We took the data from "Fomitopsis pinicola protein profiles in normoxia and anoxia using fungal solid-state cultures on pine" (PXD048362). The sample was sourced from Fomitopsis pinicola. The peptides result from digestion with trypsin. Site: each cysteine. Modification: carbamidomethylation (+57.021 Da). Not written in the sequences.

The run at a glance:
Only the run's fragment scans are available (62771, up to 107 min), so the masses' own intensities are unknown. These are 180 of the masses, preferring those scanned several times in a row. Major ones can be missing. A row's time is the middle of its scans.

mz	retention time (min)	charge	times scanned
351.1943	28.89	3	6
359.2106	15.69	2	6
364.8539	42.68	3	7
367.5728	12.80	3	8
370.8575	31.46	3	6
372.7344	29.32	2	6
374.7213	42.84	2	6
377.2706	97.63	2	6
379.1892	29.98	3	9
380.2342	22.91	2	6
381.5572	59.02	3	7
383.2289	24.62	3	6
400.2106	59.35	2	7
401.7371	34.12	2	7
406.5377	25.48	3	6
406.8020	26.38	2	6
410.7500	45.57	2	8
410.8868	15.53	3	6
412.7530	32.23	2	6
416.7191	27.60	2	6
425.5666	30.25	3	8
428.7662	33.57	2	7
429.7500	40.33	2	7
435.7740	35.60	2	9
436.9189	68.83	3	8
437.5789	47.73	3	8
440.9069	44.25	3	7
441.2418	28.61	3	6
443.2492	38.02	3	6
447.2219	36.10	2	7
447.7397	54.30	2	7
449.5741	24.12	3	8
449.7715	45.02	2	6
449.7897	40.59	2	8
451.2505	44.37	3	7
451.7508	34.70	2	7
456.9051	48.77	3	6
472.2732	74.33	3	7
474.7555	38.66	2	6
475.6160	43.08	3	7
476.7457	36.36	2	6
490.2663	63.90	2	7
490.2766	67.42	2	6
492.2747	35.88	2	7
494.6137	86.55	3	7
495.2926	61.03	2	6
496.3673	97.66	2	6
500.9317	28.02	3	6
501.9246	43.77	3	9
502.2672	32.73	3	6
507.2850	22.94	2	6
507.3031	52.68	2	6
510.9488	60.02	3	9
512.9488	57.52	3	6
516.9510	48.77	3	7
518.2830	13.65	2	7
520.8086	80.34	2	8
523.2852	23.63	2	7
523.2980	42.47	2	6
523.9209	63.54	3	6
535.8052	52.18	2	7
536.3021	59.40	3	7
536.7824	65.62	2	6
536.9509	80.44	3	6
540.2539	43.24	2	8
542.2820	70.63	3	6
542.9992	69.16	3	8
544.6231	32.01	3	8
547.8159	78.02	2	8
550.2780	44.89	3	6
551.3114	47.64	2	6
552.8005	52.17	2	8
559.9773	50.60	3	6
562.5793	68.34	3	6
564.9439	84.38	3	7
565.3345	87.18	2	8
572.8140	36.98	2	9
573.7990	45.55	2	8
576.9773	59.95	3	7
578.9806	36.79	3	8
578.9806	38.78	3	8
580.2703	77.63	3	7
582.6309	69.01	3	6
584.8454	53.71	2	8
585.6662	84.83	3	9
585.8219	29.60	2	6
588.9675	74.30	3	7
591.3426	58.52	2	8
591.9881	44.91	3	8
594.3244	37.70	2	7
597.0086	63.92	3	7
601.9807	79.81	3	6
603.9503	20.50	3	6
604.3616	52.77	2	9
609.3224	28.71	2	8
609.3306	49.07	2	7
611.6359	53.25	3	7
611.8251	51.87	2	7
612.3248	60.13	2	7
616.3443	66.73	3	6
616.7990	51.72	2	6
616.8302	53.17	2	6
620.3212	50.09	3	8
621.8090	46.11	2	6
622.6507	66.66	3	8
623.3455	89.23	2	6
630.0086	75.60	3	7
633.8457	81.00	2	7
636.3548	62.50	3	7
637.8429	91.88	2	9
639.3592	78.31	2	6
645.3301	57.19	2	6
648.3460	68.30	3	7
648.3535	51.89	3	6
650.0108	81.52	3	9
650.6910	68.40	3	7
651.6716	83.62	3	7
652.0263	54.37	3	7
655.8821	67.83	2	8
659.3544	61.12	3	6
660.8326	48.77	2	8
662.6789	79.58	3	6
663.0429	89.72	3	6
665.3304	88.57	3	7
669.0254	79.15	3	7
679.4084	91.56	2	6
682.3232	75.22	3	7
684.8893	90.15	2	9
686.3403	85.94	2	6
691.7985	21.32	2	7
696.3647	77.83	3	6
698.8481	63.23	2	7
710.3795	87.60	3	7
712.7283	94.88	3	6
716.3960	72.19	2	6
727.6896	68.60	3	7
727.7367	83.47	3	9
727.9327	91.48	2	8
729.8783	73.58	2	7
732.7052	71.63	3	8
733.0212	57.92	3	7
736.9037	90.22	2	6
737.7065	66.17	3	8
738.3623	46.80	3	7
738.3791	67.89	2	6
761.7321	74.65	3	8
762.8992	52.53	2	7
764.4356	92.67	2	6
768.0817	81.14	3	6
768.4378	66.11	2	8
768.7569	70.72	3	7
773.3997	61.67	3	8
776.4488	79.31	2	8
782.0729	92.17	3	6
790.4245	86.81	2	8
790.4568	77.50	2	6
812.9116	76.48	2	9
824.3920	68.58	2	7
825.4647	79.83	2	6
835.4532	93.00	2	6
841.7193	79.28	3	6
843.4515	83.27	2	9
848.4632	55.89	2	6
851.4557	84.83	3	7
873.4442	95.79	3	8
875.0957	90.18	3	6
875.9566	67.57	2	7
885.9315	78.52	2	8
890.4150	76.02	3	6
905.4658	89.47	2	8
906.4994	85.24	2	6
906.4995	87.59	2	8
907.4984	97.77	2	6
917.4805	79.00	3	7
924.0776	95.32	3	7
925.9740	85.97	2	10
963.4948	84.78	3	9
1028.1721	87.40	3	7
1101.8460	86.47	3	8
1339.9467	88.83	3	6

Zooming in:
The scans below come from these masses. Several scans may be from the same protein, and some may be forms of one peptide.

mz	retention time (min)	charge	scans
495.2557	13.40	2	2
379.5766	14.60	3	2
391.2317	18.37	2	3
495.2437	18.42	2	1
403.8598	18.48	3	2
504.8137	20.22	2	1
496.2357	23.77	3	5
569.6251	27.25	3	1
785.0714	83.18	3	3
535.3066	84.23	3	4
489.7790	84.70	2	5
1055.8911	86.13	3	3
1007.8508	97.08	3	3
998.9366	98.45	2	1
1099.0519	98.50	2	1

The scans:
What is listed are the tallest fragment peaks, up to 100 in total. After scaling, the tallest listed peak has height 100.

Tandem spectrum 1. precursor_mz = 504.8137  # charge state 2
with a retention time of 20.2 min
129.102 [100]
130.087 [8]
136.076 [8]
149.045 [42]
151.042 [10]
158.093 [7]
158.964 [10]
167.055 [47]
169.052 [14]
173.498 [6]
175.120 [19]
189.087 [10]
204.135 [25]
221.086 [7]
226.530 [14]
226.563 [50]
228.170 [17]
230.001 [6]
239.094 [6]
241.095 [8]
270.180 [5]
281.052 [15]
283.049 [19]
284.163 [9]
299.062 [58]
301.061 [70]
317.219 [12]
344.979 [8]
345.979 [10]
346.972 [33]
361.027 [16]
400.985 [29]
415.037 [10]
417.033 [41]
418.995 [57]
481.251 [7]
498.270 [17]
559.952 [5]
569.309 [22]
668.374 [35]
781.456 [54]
Best hit: VKIVAPPER
ID confidence: near certain
Ion assignments:
158.093,y1-NH3+
175.120,y1+
228.170,b2+
498.270,y4+
569.309,y5+
668.374,y6+
781.456,y7+

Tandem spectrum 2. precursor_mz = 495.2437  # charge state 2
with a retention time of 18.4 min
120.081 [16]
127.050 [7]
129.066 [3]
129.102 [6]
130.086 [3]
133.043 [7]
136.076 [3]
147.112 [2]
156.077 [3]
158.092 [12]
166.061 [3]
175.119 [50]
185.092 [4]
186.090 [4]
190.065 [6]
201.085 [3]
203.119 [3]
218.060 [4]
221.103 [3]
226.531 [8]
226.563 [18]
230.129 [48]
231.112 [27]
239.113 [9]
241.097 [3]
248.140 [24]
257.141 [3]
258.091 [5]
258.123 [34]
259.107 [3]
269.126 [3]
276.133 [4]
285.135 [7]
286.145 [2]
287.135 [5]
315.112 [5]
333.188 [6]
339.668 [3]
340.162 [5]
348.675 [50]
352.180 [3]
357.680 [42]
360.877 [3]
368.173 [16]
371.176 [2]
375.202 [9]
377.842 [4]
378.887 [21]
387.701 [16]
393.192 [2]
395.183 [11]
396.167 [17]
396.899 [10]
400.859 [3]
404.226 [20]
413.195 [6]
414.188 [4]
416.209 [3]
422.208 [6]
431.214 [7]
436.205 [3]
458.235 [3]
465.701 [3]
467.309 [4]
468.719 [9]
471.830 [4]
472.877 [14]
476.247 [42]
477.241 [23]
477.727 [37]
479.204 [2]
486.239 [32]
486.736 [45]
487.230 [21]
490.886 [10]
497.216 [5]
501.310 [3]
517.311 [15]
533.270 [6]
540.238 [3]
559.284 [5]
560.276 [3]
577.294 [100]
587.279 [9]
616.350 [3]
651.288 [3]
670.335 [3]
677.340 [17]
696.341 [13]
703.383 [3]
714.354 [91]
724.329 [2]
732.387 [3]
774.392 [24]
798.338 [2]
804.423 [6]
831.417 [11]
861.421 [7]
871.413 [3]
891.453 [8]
Best hit: QFHTTAER
ID confidence: near certain
Ion assignments:
120.081,imm. F
158.092,y1-NH3+
175.119,y1+
201.085,AE internal
221.103,HT-H2O internal
239.113,HT internal
248.140,a2+
257.141,FH-CO internal
258.123,b2-H2O+
259.107,b2-NH3+
276.133,b2+
285.135,FH internal
287.135,y2-NH3+
340.162,HTT internal
348.675,y6-H2O++
357.680,y6++
375.202,y3+
395.183,b3-H2O+
396.167,b3-NH3+
413.195,b3+
422.208,y7-H2O++
431.214,y7++
458.235,y4-H2O+
476.247,y4+
486.239,precursor-H2O++
486.736,precursor-NH3++
487.230,FHTT internal
497.216,b4-NH3+
559.284,y5-H2O+
577.294,y5+
696.341,y6-H2O+
714.354,y6+
798.338,b7-NH3+
861.421,y7+

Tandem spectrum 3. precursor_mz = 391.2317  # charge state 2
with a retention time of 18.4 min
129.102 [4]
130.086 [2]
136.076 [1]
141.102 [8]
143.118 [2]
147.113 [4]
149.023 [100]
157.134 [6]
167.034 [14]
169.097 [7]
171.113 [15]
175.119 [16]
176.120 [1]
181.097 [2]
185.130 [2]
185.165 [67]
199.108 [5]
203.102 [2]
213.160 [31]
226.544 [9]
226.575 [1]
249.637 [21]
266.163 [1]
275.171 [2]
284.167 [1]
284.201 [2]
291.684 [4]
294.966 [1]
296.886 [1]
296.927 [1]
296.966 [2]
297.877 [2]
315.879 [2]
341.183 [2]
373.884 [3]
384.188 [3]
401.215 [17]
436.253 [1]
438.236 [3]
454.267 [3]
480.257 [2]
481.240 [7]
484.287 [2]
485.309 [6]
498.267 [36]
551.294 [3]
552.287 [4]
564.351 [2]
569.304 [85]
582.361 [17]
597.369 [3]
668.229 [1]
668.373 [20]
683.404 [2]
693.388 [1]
Relative to scan 1, the neutral mass is about 227.16 Da lighter. Recurring here: that scan's y1+, y4+, y5+ and y6+.
Best hit: IVAPPER
ID confidence: very likely
Ion assignments:
141.102,AP-CO internal
143.118,VA-CO internal
169.097,AP internal
171.113,VA internal
175.119,y1+
185.165,a2+
213.160,b2+
249.637,y4++
384.188,y3-NH3+
401.215,y3+
480.257,y4-H2O+
481.240,y4-NH3+
498.267,y4+
551.294,y5-H2O+
569.304,y5+
668.373,y6+

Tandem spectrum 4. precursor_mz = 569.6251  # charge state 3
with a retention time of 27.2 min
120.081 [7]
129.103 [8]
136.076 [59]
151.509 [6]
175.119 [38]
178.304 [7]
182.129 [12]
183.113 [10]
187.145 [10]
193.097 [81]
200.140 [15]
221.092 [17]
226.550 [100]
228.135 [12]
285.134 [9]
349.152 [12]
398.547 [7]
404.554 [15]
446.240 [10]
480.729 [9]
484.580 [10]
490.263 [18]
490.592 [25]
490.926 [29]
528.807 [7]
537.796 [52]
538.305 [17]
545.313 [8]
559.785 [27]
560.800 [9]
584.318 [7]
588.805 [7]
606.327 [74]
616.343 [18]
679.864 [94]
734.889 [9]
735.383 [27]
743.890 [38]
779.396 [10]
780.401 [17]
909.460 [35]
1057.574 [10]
Best hit: GYQFHTTAEREIVR
ID confidence: very likely
Ion assignments:
120.081,imm. F
136.076,imm. Y
175.119,y1+
193.097,a2+
221.092,b2+
285.134,FH internal
349.152,b3+
537.796,y9++
606.327,y10++
679.864,y11++
734.889,y12-H2O++
735.383,y12-NH3++
743.890,y12++

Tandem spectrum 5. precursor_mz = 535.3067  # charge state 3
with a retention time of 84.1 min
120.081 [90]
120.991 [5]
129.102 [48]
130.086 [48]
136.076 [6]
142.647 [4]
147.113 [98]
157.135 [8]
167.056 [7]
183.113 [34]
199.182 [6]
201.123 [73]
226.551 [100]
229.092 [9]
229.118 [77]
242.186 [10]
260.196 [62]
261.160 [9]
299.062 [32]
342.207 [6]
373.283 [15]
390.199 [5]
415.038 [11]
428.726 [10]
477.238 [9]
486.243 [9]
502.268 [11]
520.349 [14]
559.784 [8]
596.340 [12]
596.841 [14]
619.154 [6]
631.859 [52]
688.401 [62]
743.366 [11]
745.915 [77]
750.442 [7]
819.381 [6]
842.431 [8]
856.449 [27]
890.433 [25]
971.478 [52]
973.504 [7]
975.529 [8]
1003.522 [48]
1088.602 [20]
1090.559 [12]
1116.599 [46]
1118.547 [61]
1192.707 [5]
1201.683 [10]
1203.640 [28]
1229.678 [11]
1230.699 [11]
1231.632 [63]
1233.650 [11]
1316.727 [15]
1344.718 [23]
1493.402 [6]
Best hit: IDLAGRDLTEFLIK
ID confidence: near certain
Ion assignments:
120.081,imm. F
129.102,y1-H2O+
130.086,y1-NH3+
147.113,y1+
201.123,a2+
229.118,b2+
242.186,y2-H2O+
260.196,y2+
261.160,FL internal
373.283,y3+
520.349,y4+
596.340,y10++
596.841,y10++ isotope
631.859,y11++
688.401,y12++
745.915,y13++
750.442,y6+
1203.640,a11+
1231.632,b11+
1316.727,a12+
1344.718,b12+

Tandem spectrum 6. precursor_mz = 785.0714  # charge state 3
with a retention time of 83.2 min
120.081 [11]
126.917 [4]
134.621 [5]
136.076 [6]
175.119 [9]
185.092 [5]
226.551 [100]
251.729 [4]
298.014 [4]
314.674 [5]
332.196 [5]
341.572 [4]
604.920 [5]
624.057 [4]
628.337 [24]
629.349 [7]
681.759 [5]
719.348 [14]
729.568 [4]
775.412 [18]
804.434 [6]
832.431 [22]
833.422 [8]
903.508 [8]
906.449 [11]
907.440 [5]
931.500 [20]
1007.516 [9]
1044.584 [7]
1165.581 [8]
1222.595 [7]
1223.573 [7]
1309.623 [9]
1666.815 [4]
Best hit: RDLYGNIVLSGGTTMFPGIADR
ID confidence: near certain
Ion assignments:
120.081,imm. F
136.076,imm. Y
175.119,y1+
314.674,y6++
628.337,y6+
719.348,b6+
775.412,y7+
804.434,a7+
832.431,b7+
903.508,a8+
906.449,y8+
931.500,b8+
1044.584,b9+
1222.595,y12+
1309.623,y13+

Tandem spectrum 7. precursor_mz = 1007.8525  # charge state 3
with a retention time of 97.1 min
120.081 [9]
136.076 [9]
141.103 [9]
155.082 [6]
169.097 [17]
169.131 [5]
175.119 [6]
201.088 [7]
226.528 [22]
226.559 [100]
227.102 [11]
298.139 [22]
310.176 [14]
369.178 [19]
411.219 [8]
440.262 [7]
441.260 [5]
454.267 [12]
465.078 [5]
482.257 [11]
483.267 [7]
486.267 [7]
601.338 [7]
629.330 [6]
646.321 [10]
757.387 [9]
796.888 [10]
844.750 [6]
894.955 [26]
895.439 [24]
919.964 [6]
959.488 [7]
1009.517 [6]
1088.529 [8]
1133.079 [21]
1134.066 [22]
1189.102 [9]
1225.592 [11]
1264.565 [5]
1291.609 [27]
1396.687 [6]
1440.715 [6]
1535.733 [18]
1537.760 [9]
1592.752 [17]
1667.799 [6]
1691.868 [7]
Best hit: APEALFQPAFLGLEAAGIHETAYNSIYK
ID confidence: very likely
Ion assignments:
120.081,imm. F
136.076,imm. Y
141.103,a2+
169.097,b2+
298.139,b3+
310.176,y2+
369.178,b4+
454.267,a5+
482.257,b5+
486.267,LFQP internal
601.338,a6+
629.330,b6+
757.387,b7+
959.488,y8+
1088.529,y9+
1133.079,y21++
1225.592,y10+
1537.760,y14+

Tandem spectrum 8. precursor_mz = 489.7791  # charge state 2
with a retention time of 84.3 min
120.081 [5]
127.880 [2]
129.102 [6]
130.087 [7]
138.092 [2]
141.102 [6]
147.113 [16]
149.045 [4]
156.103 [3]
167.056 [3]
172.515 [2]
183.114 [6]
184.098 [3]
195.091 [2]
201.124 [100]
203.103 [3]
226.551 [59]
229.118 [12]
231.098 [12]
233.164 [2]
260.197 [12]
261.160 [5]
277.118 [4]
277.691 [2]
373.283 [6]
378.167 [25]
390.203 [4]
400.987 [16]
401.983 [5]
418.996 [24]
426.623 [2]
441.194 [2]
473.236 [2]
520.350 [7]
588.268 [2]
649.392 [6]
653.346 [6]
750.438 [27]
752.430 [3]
Against scan 5, this peptide measures about 625.35 Da lighter. The peaks in common include scan 5's y1+, y2+, y3+, y4+ and y6+.
Best hit: DLTEFLIK
ID confidence: near certain
Ion assignments:
120.081,imm. F
129.102,y1-H2O+
130.087,y1-NH3+
147.113,y1+
201.124,a2+
203.103,TE-CO internal
229.118,b2+
231.098,TE internal
233.164,FL-CO internal
260.197,y2+
261.160,FL internal
277.118,EF internal
373.283,y3+
378.167,TEF internal
390.203,EFL internal
441.194,b4-H2O+
520.350,y4+
588.268,b5-H2O+
649.392,y5+
750.438,y6+

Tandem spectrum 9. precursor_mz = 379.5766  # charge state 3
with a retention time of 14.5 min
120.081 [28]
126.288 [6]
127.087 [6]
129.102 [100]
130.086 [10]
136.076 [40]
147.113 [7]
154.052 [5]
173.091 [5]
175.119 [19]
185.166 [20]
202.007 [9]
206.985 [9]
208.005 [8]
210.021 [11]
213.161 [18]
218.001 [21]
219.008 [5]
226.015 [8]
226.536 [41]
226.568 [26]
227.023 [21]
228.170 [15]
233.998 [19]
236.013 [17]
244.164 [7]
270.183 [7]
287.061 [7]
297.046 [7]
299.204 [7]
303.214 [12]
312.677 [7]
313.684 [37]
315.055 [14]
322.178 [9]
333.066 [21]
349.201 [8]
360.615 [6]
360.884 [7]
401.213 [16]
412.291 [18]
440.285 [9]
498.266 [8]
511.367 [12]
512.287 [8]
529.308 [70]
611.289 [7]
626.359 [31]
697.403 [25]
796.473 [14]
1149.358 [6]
Compared with scan 1, the neutral mass is about 128.10 Da heavier. Recurring here: that scan's b2+. Shifted by that mass: scan 1's y1+ to 303.214 (y2+ here), y4+ to 626.359 (y5+ here), y5+ to 697.403 (y6+ here), y6+ to 796.473 (y7+ here).
Best hit: VKIVAPPERK
ID confidence: near certain
Ion assignments:
129.102,y1-H2O+
130.086,y1-NH3+
147.113,y1+
228.170,b2+
303.214,y2+
313.684,y5++
349.201,y6++
412.291,KIVA internal
511.367,b5+
512.287,y4-NH3+
529.308,y4+
626.359,y5+
697.403,y6+
796.473,y7+

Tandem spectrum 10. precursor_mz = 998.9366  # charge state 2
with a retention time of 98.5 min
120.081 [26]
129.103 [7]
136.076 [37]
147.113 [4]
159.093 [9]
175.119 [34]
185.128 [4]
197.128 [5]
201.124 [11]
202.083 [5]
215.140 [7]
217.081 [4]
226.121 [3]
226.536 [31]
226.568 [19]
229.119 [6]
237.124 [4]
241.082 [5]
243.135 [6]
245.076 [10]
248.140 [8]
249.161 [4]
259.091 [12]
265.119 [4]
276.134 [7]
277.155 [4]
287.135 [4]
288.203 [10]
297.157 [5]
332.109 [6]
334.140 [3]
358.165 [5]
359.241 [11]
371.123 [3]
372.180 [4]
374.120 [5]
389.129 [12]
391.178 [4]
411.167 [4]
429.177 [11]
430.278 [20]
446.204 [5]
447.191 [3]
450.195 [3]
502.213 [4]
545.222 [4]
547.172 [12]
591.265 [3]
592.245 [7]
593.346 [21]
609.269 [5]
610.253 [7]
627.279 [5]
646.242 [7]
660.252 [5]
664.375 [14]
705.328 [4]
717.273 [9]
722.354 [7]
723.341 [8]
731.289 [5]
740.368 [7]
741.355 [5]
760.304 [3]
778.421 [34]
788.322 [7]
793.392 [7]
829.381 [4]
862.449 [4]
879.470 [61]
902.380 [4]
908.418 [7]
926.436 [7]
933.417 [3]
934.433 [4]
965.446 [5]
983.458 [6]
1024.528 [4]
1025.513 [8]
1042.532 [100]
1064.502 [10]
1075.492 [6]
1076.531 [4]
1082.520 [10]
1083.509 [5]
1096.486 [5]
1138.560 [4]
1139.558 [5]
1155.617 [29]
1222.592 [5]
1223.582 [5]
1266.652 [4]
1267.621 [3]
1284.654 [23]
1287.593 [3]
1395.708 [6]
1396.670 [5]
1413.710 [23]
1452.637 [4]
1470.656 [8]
Best hit: (ac)-MEDEVAALVIDNGSGM(ox)CK
ID confidence: very likely
Ion assignments:
129.103,y1-H2O+
147.113,y1+
547.172,b4+
646.242,b5+
717.273,b6+
788.322,b7+
933.417,y9-CH4SO+
1096.486,y10+

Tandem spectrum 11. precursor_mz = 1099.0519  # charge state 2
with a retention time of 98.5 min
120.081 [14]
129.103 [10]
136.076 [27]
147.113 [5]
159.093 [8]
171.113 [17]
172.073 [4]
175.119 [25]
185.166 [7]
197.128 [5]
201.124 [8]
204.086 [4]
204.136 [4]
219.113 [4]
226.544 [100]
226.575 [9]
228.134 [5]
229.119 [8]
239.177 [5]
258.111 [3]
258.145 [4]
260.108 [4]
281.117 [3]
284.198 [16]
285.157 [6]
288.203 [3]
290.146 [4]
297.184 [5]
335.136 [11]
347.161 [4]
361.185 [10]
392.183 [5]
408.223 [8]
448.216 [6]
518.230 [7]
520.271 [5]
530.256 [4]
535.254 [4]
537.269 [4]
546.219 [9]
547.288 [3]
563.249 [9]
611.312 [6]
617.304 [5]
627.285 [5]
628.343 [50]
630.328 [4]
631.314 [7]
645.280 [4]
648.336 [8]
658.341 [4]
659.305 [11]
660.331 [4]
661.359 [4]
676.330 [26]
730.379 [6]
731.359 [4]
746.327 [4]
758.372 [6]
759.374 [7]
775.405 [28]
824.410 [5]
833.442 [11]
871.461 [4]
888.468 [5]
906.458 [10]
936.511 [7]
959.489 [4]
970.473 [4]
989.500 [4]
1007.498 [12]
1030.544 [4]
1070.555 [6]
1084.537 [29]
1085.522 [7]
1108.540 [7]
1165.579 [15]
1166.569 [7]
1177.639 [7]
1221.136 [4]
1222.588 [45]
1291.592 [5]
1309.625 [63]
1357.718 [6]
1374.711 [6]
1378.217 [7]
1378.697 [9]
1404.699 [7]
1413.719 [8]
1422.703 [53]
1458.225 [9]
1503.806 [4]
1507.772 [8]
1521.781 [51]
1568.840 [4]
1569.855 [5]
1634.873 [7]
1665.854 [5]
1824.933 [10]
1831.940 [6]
Relative to scan 6, the neutral mass is about 156.10 Da lighter. The peaks in common include that scan's y1+, y6+, y8+, y12+ and y13+. Shifted by that mass: that scan's b6+ to 563.249 (b5+ here), b7+ to 676.330 (b6+ here), b8+ to 775.405 (b7+ here), b9+ to 888.468 (b8+ here).
Best hit: DLYGNIVLSGGTTMFPGIADR
ID confidence: near certain
Ion assignments:
120.081,imm. F
136.076,imm. Y
171.113,GI internal
172.073,GN internal
175.119,y1+
201.124,a2+
228.134,NI internal
229.119,b2+
258.145,LSG internal
285.157,GNI internal
290.146,y2+
335.136,YGN internal
361.185,y3+
392.183,b3+
535.254,a5+
546.219,b5-NH3+
563.249,b5+
611.312,y6-NH3+
628.343,y6+
648.336,a6+
659.305,b6-NH3+
676.330,b6+
758.372,b7-NH3+
775.405,b7+
871.461,b8-NH3+
888.468,b8+
906.458,y8+
989.500,y9-H2O+
1007.498,y9+
1108.540,y10+
1165.579,y11+
1222.588,y12+
1291.592,y13-H2O+
1309.625,y13+
1404.699,b14-H2O+
1422.703,b14+
1521.781,y15+
1634.873,y16+

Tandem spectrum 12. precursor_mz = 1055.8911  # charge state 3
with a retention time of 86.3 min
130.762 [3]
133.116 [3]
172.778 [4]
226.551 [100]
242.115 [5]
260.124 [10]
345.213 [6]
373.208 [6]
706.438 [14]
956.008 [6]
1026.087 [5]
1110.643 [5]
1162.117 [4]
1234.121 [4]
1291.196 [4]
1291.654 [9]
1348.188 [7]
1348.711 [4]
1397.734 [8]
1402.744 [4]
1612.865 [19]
Best hit: TTGIVLDSGDGVTHTVPIYEGFSLPHAILR
ID confidence: toss-up
Ion assignments:
242.115,b3-H2O+
260.124,b3+
345.213,a4+
373.208,b4+
706.438,y6+
1110.643,y10+
1402.744,y12+

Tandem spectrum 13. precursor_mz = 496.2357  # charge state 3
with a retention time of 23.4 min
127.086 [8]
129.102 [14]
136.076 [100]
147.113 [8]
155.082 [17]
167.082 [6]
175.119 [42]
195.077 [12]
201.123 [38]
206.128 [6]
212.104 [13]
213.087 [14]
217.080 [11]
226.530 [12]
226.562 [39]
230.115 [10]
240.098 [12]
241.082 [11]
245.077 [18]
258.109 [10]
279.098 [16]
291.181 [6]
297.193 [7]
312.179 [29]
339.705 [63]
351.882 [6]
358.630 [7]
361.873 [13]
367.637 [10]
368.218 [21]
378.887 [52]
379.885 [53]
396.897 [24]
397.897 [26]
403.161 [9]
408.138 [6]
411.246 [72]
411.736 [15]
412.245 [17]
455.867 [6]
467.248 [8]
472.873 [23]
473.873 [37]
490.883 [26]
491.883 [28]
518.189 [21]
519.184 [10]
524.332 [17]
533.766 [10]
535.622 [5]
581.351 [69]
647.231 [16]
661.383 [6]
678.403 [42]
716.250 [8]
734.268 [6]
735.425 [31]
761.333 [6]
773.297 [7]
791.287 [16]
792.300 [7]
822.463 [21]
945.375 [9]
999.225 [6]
Best hit: QEYDESGPGIVHR
ID confidence: near certain
Ion assignments:
127.086,GP-CO internal
136.076,imm. Y
155.082,GP internal
175.119,y1+
206.128,y3++
212.104,GPG internal
217.080,ES internal
230.115,a2+
240.098,b2-H2O+
241.082,b2-NH3+
245.077,DE internal
258.109,b2+
279.098,YD internal
291.181,y5++
312.179,y2+
339.705,y6++
368.218,y7++
403.161,b3-H2O+
408.138,EYD internal
411.246,y3+
411.736,y8++
467.248,y9-H2O++
518.189,b4-H2O+
524.332,y4+
533.766,y10++
581.351,y5+
647.231,b5-H2O+
661.383,y6-NH3+
678.403,y6+
734.268,b6-H2O+
735.425,y7+
791.287,b7-H2O+
822.463,y8+
945.375,b9-H2O+

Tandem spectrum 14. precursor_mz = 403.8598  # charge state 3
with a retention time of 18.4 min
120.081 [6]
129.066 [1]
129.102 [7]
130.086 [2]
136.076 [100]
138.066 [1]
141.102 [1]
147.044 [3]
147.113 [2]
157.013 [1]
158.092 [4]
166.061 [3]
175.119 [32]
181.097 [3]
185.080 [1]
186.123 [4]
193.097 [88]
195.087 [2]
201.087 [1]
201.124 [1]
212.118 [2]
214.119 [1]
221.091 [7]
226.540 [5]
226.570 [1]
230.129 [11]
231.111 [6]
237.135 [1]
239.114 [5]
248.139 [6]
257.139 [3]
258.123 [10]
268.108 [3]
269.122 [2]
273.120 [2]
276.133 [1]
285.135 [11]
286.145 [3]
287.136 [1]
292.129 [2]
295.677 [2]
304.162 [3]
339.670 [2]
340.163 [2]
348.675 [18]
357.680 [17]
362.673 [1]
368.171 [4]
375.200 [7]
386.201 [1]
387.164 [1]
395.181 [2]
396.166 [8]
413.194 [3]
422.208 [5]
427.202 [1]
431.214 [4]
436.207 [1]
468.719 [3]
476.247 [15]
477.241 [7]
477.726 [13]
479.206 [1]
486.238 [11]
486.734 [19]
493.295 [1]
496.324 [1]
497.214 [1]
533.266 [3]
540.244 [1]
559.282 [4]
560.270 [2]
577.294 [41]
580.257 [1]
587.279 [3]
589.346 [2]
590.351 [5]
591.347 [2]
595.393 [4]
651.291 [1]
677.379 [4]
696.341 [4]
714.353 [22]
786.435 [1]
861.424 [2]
Relative to scan 2, this peptide measures about 220.08 Da heavier. Shared peaks include that scan's y1+, y3+, y4+, y5+, y6+, y6++, y7+ and y7++.
Best hit: GYQFHTTAER
ID confidence: near certain
Ion assignments:
120.081,imm. F
136.076,imm. Y
158.092,y1-NH3+
175.119,y1+
193.097,a2+
201.087,AE internal
221.091,b2+
239.114,HT internal
248.139,QF-CO internal
257.139,FH-CO internal
276.133,QF internal
285.135,FH internal
287.136,y2-NH3+
292.129,YQ internal
304.162,y2+
340.163,HTT internal
348.675,y6-H2O++
357.680,y6++
375.200,y3+
413.194,QFH internal
422.208,y7-H2O++
431.214,y7++
476.247,y4+
486.238,y8-H2O++
486.734,y8-NH3++
559.282,y5-H2O+
560.270,y5-NH3+
577.294,y5+
696.341,y6-H2O+
714.353,y6+
861.424,y7+

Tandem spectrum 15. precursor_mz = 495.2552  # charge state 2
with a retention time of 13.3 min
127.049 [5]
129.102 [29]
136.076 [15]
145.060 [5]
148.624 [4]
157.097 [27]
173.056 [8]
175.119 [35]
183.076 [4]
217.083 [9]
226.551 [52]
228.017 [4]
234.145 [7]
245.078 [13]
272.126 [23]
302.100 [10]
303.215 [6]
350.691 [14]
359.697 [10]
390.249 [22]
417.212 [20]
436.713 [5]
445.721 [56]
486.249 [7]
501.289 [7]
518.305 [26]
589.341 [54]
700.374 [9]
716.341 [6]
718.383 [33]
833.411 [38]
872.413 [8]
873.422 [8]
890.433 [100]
Best hit: VGDEAQSKR
ID confidence: near certain
Ion assignments:
129.102,a2+
145.060,GD-CO internal
157.097,b2+
173.056,GD internal
175.119,y1+
217.083,DE-CO internal
245.078,DE internal
272.126,b3+
302.100,GDE internal
303.215,y2+
350.691,y6-H2O++
359.697,y6++
390.249,y3+
417.212,y7++
436.713,y8-H2O++
445.721,y8++
486.249,precursor-H2O++
518.305,y4+
589.341,y5+
700.374,y6-H2O+
718.383,y6+
833.411,y7+
872.413,y8-H2O+
873.422,y8-H2O+ isotope
890.433,y8+

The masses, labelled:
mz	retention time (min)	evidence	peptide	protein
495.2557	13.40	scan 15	VGDEAQSKR	Actin 1 (A0A165KXH3)
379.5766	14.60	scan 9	VKIVAPPERK	Actin 1 (A0A165KXH3)
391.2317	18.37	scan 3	IVAPPER	Actin 1 (A0A165KXH3)
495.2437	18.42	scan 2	QFHTTAER	Actin 1 (A0A165KXH3)
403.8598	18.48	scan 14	GYQFHTTAER	Actin 1 (A0A165KXH3)
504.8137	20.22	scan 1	VKIVAPPER	Actin 1 (A0A165KXH3)
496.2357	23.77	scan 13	QEYDESGPGIVHR	Actin 1 (A0A165KXH3)
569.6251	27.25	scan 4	GYQFHTTAEREIVR	Actin 1 (A0A165KXH3)
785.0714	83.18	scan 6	RDLYGNIVLSGGTTMFPGIADR	Actin 1 (A0A165KXH3)
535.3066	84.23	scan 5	IDLAGRDLTEFLIK	Actin 1 (A0A165KXH3)
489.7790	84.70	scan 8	DLTEFLIK	Actin 1 (A0A165KXH3)
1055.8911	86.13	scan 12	TTGIVLDSGDGVTHTVPIYEGFSLPHAILR (uncertain)	Actin 1 (A0A165KXH3), if the peptide is right
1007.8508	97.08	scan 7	APEALFQPAFLGLEAAGIHETAYNSIYK	Actin 1 (A0A165KXH3)
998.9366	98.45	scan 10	(ac)-MEDEVAALVIDNGSGM(ox)CK	Actin 1 (A0A165KXH3)
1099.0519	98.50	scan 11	DLYGNIVLSGGTTMFPGIADR	Actin 1 (A0A165KXH3)

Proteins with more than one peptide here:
- Scans 1, 2, 3, 4, 5, 6, 7, 8, 9, 10, 11, 13, 14 and 15: 14 peptides of Actin 1 (DAEQUDRAFT_733519, A0A165KXH3, Daedalea quercina). These scans cover residues 1-18, 54-62, 178-191, 197-210, 257-284, 291-312, 327-336 and 360-372 of its 375 residues. Scan 12 may belong here too.